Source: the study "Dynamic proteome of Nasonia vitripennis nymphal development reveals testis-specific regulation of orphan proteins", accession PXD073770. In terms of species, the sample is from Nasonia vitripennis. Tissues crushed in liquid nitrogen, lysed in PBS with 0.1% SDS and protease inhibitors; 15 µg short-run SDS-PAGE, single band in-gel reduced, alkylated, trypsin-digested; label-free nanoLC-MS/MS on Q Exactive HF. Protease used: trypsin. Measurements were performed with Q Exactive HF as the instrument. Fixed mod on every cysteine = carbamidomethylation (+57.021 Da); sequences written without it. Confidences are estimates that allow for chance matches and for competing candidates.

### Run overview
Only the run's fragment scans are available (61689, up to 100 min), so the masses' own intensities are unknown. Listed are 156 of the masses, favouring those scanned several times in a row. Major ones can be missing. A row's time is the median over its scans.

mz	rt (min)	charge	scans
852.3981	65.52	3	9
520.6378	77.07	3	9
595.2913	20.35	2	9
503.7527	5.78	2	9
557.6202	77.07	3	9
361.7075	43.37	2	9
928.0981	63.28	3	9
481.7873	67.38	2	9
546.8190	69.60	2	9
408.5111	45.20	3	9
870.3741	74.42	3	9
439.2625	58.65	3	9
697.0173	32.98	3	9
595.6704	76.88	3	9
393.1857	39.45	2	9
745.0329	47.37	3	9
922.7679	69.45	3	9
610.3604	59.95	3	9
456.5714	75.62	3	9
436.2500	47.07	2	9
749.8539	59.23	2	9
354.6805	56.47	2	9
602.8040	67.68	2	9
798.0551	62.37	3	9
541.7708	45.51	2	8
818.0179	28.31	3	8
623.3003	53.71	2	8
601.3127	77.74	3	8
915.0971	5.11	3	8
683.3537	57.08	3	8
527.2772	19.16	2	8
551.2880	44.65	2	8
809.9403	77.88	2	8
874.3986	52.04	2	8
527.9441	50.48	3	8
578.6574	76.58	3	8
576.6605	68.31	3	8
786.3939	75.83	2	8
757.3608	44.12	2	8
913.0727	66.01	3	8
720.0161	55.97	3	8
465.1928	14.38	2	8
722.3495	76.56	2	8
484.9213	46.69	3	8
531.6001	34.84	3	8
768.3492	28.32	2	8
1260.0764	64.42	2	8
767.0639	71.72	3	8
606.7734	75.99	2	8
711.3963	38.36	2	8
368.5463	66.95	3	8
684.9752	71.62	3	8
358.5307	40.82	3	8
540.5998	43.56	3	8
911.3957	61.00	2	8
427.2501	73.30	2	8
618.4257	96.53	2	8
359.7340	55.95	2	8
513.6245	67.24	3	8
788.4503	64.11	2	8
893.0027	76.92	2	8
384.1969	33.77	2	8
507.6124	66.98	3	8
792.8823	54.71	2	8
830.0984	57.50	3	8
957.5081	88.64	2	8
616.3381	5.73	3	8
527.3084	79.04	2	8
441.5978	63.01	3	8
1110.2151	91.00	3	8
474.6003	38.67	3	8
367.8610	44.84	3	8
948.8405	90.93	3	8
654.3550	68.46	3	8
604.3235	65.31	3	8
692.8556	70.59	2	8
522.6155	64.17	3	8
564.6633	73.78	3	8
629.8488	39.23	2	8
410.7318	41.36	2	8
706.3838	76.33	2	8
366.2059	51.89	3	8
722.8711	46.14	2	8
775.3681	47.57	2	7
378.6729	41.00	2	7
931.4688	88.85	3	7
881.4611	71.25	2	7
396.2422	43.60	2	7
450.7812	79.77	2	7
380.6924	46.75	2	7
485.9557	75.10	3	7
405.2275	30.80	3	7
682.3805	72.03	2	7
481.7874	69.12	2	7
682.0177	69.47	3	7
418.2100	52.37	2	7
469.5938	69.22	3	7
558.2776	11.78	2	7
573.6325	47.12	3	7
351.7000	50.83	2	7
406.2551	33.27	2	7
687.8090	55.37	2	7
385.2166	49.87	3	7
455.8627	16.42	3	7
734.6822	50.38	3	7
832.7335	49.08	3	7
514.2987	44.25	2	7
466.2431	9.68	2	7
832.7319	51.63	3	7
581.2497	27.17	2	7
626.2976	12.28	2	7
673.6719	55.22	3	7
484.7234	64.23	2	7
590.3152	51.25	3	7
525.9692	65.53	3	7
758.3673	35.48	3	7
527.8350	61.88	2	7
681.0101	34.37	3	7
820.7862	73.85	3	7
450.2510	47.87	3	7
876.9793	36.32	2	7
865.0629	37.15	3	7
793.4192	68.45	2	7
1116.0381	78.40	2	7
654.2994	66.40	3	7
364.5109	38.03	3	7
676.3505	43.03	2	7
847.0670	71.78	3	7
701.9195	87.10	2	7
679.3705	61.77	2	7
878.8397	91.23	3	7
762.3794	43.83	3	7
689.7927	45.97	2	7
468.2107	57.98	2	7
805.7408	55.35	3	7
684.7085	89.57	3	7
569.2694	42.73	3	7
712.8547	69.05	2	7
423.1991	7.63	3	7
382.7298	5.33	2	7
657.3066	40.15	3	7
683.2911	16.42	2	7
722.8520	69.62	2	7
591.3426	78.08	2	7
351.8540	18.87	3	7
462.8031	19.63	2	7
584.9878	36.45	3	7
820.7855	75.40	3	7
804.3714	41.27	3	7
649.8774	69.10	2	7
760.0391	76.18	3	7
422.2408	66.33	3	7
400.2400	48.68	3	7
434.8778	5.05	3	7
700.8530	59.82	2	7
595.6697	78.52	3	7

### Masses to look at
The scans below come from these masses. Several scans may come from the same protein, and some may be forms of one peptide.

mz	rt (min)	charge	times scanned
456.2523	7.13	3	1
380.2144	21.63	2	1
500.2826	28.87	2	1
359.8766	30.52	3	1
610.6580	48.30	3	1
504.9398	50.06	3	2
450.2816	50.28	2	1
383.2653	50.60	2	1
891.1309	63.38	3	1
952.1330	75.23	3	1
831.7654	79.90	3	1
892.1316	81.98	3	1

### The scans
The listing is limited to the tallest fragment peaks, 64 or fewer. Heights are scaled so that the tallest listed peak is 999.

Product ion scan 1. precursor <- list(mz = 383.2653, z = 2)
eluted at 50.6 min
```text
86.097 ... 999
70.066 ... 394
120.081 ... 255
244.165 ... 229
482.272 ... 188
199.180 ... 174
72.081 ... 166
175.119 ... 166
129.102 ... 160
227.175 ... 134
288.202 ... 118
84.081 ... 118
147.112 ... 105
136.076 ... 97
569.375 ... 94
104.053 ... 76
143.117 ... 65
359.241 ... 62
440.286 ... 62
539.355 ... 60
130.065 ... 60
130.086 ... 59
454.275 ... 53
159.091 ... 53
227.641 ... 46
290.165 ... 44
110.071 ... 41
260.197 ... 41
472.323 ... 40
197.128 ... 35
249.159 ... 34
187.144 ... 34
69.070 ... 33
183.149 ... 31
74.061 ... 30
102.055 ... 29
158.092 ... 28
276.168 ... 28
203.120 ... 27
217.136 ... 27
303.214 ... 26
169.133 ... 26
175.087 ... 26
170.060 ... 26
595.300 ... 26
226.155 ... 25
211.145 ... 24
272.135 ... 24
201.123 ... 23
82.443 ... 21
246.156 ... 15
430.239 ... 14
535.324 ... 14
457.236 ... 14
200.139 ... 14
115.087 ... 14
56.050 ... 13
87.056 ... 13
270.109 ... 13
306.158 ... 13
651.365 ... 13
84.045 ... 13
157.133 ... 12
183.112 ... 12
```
Best candidate: LLVPVPK
Estimated confidence: 90%
Close rivals: none close
From: DNA/RNA non-specific endonuclease domain-containing protein (A0A7M7IYM9)
Peak annotations:
| m/z | ion |
|---|---|
| 147.112 | y1 |
| 244.165 | y2 |
| 440.286 | y4 |
| 539.355 | y5 |
| 227.175 | b2 |
| 129.102 | y1-18 |
| 130.086 | y1-17 |
| 226.155 | y2-18 |
| 199.180 | a2 |
| 169.133 | VP-28 internal |
| 197.128 | VP internal |
| 70.066 | imm. P |
| 72.081 | imm. V |
| 84.081 | imm. K-17 |
| 86.097 | imm. L/I |

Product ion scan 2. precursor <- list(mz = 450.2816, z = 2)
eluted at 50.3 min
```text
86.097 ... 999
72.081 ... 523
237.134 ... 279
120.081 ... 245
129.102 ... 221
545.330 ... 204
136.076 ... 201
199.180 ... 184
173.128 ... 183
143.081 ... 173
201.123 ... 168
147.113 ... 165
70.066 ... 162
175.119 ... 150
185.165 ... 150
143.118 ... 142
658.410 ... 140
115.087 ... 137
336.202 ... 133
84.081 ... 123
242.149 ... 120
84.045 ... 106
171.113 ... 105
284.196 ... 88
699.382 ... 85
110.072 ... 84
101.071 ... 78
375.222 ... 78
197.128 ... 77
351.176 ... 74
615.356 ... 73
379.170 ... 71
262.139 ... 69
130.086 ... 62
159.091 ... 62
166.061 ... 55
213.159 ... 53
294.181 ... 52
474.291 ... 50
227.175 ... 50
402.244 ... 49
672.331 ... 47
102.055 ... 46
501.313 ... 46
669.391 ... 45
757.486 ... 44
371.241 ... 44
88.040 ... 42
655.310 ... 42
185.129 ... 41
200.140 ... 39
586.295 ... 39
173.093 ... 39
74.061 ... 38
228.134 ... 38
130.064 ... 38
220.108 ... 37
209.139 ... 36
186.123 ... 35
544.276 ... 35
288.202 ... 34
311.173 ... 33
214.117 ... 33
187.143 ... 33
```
Best candidate: AAVIAVLDK
Estimated confidence: 99%
Close rivals: none close
From: TOG domain-containing protein (A0A7M7QK67)
Peak annotations:
| m/z | ion |
|---|---|
| 147.113 | y1 |
| 262.139 | y2 |
| 375.222 | y3 |
| 474.291 | y4 |
| 545.330 | y5 |
| 658.410 | y6 |
| 757.486 | y7 |
| 143.081 | b2 |
| 242.149 | b3 |
| 129.102 | y1-18 |
| 130.086 | y1-17 |
| 115.087 | a2 |
| 284.196 | AVI internal |
| 72.081 | imm. V |
| 84.081 | imm. K-17 |
| 86.097 | imm. L/I |
| 88.040 | imm. D |

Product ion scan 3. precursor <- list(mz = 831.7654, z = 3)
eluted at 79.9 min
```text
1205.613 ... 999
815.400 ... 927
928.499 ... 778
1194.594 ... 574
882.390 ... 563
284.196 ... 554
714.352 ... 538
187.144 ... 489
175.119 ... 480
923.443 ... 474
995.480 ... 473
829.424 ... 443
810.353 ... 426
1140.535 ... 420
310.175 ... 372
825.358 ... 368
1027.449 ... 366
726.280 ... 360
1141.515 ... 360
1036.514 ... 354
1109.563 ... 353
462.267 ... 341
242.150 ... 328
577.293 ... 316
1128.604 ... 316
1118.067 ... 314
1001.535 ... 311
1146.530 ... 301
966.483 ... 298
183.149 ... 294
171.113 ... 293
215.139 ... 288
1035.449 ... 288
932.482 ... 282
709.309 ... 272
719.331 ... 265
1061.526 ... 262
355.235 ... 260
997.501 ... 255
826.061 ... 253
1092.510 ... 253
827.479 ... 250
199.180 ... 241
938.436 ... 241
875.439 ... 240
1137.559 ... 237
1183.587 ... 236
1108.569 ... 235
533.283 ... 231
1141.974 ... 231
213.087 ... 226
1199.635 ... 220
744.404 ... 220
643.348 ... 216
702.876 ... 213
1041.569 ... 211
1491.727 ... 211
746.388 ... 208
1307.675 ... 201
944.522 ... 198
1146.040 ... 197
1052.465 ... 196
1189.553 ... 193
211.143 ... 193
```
Best candidate: QISKDELVTCLPILYSNVEDR as its M+1 isotope
Estimated confidence: 90%
Close rivals: none close
From: TOG domain-containing protein (A0A7M7QK67)
Peak annotations:
| m/z | ion |
|---|---|
| 175.119 | y1 |
| 719.331 | y6 |
| 882.390 | y7 |
| 995.480 | y8 |
| 1108.569 | y9 |
| 1205.613 | y10 |
| 242.150 | b2 |
| 1109.563 | y9 M+1 |

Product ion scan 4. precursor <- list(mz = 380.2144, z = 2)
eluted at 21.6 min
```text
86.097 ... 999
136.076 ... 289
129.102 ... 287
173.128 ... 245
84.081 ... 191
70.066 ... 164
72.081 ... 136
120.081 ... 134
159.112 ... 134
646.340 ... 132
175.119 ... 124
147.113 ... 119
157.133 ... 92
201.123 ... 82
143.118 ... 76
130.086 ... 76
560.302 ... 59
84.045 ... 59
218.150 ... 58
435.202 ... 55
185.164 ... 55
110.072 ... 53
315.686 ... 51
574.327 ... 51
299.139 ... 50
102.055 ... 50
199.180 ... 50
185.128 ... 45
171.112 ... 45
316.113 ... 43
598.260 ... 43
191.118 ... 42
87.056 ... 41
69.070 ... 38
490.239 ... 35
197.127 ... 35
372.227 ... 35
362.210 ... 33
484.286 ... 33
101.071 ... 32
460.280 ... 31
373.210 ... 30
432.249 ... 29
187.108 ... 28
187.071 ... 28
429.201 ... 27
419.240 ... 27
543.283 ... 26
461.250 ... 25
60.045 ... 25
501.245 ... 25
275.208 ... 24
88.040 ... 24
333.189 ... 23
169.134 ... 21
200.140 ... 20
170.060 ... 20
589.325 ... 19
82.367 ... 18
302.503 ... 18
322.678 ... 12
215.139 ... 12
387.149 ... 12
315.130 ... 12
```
Best candidate: LGEELAK
Estimated confidence: 65%
Close rivals: IGEEIAK (prob. 35%)
From: ABC transporter domain-containing protein (100122015, A0A7M7LMD1)
Peak annotations for the leading candidate:
| m/z | ion |
|---|---|
| 147.113 | y1 |
| 218.150 | y2 |
| 460.280 | y4 |
| 589.325 | y5 |
| 646.340 | y6 |
| 171.112 | b2 |
| 429.201 | b4 |
| 129.102 | y1-18 |
| 130.086 | y1-17 |
| 200.140 | y2-18 |
| 201.123 | y2-17 |
| 143.118 | a2 |
| 316.113 | GEE internal |
| 84.045 | imm. E-18 |
| 84.081 | imm. K-17 |
| 86.097 | imm. L/I |
| 102.055 | imm. E |

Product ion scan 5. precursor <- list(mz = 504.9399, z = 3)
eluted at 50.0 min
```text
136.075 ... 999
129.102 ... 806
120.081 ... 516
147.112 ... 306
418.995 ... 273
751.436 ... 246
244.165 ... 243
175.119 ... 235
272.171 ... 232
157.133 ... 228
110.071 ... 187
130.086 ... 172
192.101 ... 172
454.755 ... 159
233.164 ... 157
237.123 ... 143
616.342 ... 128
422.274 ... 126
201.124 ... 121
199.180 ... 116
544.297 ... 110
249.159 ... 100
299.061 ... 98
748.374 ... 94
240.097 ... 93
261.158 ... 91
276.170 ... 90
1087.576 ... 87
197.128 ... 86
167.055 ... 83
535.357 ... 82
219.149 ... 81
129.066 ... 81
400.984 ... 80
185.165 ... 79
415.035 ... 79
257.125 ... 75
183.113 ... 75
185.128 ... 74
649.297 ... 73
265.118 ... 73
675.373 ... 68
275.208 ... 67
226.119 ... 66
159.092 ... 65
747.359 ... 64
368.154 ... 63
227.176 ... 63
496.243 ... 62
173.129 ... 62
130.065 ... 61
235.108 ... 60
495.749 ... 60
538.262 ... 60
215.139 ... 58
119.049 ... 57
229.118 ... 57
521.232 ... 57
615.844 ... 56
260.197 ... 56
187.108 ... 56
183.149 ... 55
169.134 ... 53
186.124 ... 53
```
Best candidate: YTQQQLSEIFKK
Estimated confidence: 99%
Close rivals: none close
From: TOG domain-containing protein (A0A7M7QK67)
Peak annotations:
| m/z | ion |
|---|---|
| 147.112 | y1 |
| 275.208 | y2 |
| 422.274 | y3 |
| 535.357 | y4 |
| 751.436 | y6 |
| 675.373 | y11^2+ |
| 265.118 | b2 |
| 521.232 | b4 |
| 649.297 | b5 |
| 129.102 | y1-18 |
| 130.086 | y1-17 |
| 615.844 | y10-18^2+ |
| 616.342 | y10-17^2+ |
| 237.123 | a2 |
| 120.081 | imm. F |
| 136.075 | imm. Y |

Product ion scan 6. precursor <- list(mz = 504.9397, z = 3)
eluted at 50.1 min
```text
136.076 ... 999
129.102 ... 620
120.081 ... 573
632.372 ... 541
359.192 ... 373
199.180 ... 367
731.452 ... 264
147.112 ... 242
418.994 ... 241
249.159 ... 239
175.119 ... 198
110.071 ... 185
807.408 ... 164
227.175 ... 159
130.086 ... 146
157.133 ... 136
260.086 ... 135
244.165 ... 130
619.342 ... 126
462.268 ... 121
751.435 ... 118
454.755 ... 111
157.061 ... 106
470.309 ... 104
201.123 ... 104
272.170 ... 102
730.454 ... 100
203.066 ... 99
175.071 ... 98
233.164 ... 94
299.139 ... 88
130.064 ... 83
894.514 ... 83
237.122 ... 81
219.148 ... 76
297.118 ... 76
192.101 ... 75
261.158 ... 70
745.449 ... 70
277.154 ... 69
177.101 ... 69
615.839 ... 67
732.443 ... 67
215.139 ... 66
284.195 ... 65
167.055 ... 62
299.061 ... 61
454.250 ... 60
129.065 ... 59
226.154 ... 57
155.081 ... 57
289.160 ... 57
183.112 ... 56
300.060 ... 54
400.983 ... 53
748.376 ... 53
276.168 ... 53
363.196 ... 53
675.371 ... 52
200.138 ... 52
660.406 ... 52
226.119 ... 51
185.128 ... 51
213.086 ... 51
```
Same precursor as scan 5 and at about the same time. Recurring here: that scan's y1, y6 and y11^2+.
Best candidate: YTQQQLSEIFKK
Estimated confidence: 90%
Close rivals: none close
From: TOG domain-containing protein (A0A7M7QK67)
Peak annotations:
| m/z | ion |
|---|---|
| 147.112 | y1 |
| 751.435 | y6 |
| 675.371 | y11^2+ |
| 129.102 | y1-18 |
| 130.086 | y1-17 |
| 615.839 | y10-18^2+ |
| 237.122 | a2 |
| 120.081 | imm. F |
| 136.076 | imm. Y |

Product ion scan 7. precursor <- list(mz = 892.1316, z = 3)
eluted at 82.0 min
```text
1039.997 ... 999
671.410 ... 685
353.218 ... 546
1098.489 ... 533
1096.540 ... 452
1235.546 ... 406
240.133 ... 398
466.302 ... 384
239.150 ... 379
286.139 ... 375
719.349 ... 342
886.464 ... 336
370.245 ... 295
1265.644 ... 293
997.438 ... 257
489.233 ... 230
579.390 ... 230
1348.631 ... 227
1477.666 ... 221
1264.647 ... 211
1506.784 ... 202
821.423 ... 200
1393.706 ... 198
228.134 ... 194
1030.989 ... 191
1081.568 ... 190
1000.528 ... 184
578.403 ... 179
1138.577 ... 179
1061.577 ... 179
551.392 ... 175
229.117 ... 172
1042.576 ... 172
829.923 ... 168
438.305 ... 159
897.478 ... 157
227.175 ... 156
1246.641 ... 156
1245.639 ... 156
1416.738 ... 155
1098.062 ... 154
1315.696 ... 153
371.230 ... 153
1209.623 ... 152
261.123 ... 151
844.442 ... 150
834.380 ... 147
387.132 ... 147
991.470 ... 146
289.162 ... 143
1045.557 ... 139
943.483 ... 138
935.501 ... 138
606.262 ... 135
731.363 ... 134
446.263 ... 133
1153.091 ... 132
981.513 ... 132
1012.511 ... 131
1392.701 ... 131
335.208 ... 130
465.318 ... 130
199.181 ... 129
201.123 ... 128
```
Best candidate: no confident match

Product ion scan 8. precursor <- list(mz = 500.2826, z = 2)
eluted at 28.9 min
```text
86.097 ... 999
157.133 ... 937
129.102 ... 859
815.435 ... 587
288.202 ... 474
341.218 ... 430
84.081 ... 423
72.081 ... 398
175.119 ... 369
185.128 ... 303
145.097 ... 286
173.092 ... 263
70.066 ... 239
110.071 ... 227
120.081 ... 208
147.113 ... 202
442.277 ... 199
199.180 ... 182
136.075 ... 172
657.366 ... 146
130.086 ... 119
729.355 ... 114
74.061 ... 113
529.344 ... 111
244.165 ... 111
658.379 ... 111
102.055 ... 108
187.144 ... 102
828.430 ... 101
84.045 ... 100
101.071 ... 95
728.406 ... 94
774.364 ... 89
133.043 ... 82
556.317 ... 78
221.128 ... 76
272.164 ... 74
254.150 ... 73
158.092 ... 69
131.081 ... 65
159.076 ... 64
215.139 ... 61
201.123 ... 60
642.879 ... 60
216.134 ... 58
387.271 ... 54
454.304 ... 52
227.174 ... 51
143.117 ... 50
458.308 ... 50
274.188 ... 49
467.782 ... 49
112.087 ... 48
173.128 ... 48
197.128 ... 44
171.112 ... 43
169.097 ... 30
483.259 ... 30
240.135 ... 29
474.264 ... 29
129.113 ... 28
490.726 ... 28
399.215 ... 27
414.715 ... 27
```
Best candidate: AISATNPGIR
Estimated confidence: 99%
Close rivals: none close
From: TOG domain-containing protein (A0A7M7QK67)
Peak annotations:
| m/z | ion |
|---|---|
| 175.119 | y1 |
| 288.202 | y2 |
| 442.277 | y4 |
| 556.317 | y5 |
| 657.366 | y6 |
| 728.406 | y7 |
| 815.435 | y8 |
| 185.128 | b2 |
| 272.164 | b3 |
| 158.092 | y1-17 |
| 399.215 | y8-18^2+ |
| 254.150 | b3-18 |
| 157.133 | a2 |
| 244.165 | a3 |
| 131.081 | SA-28 internal |
| 143.117 | GI-28 internal |
| 159.076 | SA internal |
| 171.112 | GI internal |
| 173.128 | IS-28 internal |
| 201.123 | IS internal |
| 70.066 | imm. P |
| 74.061 | imm. T |
| 86.097 | imm. L/I |
| 112.087 | imm. R-17 |
| 129.113 | imm. R |
Probable second peptide in the scan: TAVCDIPPK (2+, m/z 500.76): y1 147.113, b2 173.092, y3 341.218, y4 454.304, y6 729.355, y7 828.430

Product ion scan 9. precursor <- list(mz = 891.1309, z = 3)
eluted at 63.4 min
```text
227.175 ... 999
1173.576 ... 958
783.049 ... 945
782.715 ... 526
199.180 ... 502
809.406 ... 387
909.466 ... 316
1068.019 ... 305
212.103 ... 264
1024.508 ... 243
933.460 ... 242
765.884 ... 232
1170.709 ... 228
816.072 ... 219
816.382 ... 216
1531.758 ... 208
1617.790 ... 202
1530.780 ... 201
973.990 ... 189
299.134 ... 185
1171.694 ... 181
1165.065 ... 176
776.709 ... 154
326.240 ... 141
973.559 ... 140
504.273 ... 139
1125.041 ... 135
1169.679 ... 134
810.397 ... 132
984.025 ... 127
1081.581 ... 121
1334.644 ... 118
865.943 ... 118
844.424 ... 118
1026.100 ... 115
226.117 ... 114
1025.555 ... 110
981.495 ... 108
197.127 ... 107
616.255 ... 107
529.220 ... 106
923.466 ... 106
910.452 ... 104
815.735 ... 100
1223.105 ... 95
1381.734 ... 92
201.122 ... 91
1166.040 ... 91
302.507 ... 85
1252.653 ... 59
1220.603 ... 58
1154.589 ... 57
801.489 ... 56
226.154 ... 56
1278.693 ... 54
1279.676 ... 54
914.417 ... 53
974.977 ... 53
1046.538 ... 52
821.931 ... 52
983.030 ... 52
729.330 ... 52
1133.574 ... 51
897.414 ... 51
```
Best candidate: LLVPNSTESISPVNSSIGKEDSLER
Estimated confidence: 99%
Close rivals: none close
From: TOG domain-containing protein (A0A7M7QK67)
Peak annotations:
| m/z | ion |
|---|---|
| 504.273 | y4 |
| 933.460 | y8 |
| 1046.538 | y9 |
| 1133.574 | y10 |
| 1220.603 | y11 |
| 1334.644 | y12 |
| 1530.780 | y14 |
| 765.884 | y14^2+ |
| 1617.790 | y15 |
| 809.406 | y15^2+ |
| 865.943 | y16^2+ |
| 909.466 | y17^2+ |
| 973.990 | y18^2+ |
| 1024.508 | y19^2+ |
| 1068.019 | y20^2+ |
| 1125.041 | y21^2+ |
| 1173.576 | y22^2+ |
| 782.715 | y22^3+ |
| 1223.105 | y23^2+ |
| 815.735 | y23^3+ |
| 227.175 | b2 |
| 326.240 | b3 |
| 1165.065 | y22-17^2+ |
| 923.466 | b9-18 |
| 199.180 | a2 |
| 197.127 | VP internal |
| 201.122 | SI internal |
| 212.103 | PN internal |
| 299.134 | PNS internal |
| 529.220 | PNSTE internal |
| 616.255 | PNSTES internal |
| 783.049 | y22^3+ M+1 |
| 816.072 | y23^3+ M+1 |

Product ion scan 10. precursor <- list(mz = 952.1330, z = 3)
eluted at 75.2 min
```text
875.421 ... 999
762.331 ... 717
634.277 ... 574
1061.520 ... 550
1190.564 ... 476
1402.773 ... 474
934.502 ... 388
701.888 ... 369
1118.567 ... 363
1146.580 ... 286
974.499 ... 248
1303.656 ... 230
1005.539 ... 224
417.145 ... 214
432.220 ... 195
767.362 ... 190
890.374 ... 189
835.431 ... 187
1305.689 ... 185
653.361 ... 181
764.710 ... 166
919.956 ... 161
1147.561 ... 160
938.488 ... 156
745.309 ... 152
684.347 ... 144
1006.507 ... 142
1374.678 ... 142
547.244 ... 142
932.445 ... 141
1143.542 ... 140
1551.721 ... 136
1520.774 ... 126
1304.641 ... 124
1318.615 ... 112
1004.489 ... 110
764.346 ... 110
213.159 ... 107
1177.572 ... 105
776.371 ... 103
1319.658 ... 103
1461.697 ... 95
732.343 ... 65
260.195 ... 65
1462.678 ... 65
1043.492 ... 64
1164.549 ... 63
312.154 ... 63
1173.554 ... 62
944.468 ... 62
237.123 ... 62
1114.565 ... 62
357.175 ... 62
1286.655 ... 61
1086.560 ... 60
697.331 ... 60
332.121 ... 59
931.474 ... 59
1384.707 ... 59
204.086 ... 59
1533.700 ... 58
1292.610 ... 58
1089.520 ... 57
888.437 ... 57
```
Best candidate: VLHVEQEVAGDDTSALESVLQSDQER
Estimated confidence: 99%
Close rivals: none close
From: ABC transporter domain-containing protein (100122015, A0A7M7LMD1)
Peak annotations:
| m/z | ion |
|---|---|
| 432.220 | y3 |
| 547.244 | y4 |
| 634.277 | y5 |
| 762.331 | y6 |
| 875.421 | y7 |
| 974.499 | y8 |
| 1061.520 | y9 |
| 1190.564 | y10 |
| 1303.656 | y11 |
| 1374.678 | y12 |
| 1461.697 | y13 |
| 213.159 | b2 |
| 835.431 | b7 |
| 934.502 | b8 |
| 1005.539 | b9 |
| 1177.572 | b11 |
| 1292.610 | b12 |
| 697.331 | b13^2+ |
| 1551.721 | b15 |
| 776.371 | b15^2+ |
| 745.309 | y6-17 |
| 1043.492 | y9-18 |
| 1173.554 | y10-17 |
| 1462.678 | b14-18 |
| 732.343 | b14-17^2+ |
| 1533.700 | b15-18 |
| 767.362 | b15-18^2+ |
| 888.437 | b17-18^2+ |
| 932.445 | b18-17^2+ |
| 357.175 | VEQ internal |

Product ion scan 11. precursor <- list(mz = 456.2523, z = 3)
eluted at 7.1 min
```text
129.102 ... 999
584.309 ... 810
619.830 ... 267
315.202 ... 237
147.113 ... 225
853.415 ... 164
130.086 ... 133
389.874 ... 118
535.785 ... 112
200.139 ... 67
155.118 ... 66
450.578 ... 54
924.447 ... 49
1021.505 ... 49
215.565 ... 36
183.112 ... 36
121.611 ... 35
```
Best candidate: KAPSERPNTAPAK
Estimated confidence: 90%
Close rivals: none close
From: TOG domain-containing protein (A0A7M7QK67)
Peak annotations:
| m/z | ion |
|---|---|
| 147.113 | y1 |
| 315.202 | y3 |
| 535.785 | y10^2+ |
| 584.309 | y11^2+ |
| 389.874 | y11^3+ |
| 619.830 | y12^2+ |
| 200.139 | b2 |
| 129.102 | y1-18 |
| 130.086 | y1-17 |
| 183.112 | b2-17 |
| 450.578 | precursor-17^3+ |

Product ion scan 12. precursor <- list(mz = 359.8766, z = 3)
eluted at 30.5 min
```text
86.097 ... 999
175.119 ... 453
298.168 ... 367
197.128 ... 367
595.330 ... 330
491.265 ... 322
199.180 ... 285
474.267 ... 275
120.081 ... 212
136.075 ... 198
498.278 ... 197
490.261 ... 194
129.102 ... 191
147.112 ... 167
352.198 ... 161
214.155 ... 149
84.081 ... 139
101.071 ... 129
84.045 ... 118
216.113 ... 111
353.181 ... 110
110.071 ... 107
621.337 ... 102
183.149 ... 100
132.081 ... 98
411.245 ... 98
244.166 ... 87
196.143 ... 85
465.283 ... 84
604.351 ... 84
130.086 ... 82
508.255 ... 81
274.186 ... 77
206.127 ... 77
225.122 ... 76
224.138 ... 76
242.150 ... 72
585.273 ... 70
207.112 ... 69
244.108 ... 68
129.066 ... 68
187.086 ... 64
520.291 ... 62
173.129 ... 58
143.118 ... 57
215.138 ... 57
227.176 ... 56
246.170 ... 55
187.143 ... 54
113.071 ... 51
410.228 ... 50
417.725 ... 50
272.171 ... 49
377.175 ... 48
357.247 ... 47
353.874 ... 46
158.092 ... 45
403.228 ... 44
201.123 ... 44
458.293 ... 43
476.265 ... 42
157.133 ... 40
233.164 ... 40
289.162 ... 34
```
Best candidate: QLQIPSHVR
Estimated confidence: 99%
Close rivals: none close
From: ABC transporter domain-containing protein (100122015, A0A7M7LMD1)
Peak annotations:
| m/z | ion |
|---|---|
| 175.119 | y1 |
| 274.186 | y2 |
| 411.245 | y3 |
| 206.127 | y3^2+ |
| 498.278 | y4 |
| 595.330 | y5 |
| 298.168 | y5^2+ |
| 242.150 | b2 |
| 158.092 | y1-17 |
| 289.162 | y5-18^2+ |
| 410.228 | y7-17^2+ |
| 224.138 | b2-18 |
| 225.122 | b2-17 |
| 352.198 | b3-18 |
| 353.181 | b3-17 |
| 465.283 | b4-18 |
| 101.071 | a1 |
| 214.155 | a2 |
| 353.874 | precursor-18^3+ |
| 84.045 | imm. Q-17 |
| 86.097 | imm. L/I |
| 110.071 | imm. H |

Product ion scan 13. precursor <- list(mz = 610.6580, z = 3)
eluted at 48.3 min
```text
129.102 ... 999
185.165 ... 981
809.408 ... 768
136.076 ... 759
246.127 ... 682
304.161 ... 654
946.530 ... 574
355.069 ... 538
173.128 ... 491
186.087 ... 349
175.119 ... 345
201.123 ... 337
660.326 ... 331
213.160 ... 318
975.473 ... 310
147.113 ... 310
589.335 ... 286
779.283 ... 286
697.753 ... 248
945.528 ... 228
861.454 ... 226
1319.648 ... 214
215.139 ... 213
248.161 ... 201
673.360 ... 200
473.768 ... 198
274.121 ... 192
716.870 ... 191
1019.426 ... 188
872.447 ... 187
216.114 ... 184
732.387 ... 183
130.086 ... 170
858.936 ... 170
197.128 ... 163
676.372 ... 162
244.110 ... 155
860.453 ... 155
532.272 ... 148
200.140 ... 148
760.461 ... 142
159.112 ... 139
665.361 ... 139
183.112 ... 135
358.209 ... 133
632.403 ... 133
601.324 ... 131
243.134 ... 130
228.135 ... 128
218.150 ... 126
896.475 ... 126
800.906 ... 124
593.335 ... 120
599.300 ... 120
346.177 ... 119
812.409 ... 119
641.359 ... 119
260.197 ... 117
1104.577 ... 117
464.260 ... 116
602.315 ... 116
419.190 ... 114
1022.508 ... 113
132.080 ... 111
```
Best candidate: LVGQISEKDQSLLDER
Estimated confidence: 99%
Close rivals: none close
From: TOG domain-containing protein (A0A7M7QK67)
Peak annotations:
| m/z | ion |
|---|---|
| 175.119 | y1 |
| 304.161 | y2 |
| 419.190 | y3 |
| 532.272 | y4 |
| 732.387 | y6 |
| 860.453 | y7 |
| 975.473 | y8 |
| 1319.648 | y11 |
| 660.326 | y11^2+ |
| 716.870 | y12^2+ |
| 809.408 | y14^2+ |
| 858.936 | y15^2+ |
| 213.160 | b2 |
| 185.165 | a2 |

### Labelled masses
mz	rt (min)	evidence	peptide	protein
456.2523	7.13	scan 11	KAPSERPNTAPAK	TOG domain-containing protein (A0A7M7QK67)
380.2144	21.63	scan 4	LGEELAK (I or L uncertain)	ABC transporter domain-containing protein (A0A7M7LMD1)
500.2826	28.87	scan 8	AISATNPGIR	TOG domain-containing protein (A0A7M7QK67)
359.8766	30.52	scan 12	QLQIPSHVR	ABC transporter domain-containing protein (A0A7M7LMD1)
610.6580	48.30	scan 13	LVGQISEKDQSLLDER	TOG domain-containing protein (A0A7M7QK67)
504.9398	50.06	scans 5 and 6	YTQQQLSEIFKK	TOG domain-containing protein (A0A7M7QK67)
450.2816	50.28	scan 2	AAVIAVLDK	TOG domain-containing protein (A0A7M7QK67)
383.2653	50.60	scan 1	LLVPVPK	DNA/RNA non-specific endonuclease domain-containing protein (A0A7M7IYM9)
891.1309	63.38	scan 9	LLVPNSTESISPVNSSIGKEDSLER	TOG domain-containing protein (A0A7M7QK67)
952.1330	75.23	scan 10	VLHVEQEVAGDDTSALESVLQSDQER	ABC transporter domain-containing protein (A0A7M7LMD1)
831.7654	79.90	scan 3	QISKDELVTCLPILYSNVEDR as its M+1 isotope	TOG domain-containing protein (A0A7M7QK67)
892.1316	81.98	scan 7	unknown	-

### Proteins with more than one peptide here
- Scans 2, 3, 5, 6, 8, 9, 11 and 13: 7 peptides of TOG domain-containing protein (A0A7M7QK67). These scans cover residues 509-521, 748-757, 1005-1025, 1062-1070, 1378-1393, 1576-1600 and 1870-1881 of its 1992 residues.
- Scans 4, 10 and 12: 3 peptides of ABC transporter domain-containing protein (100122015, A0A7M7LMD1). These scans cover residues 234-268 and 293-299 of its 714 residues.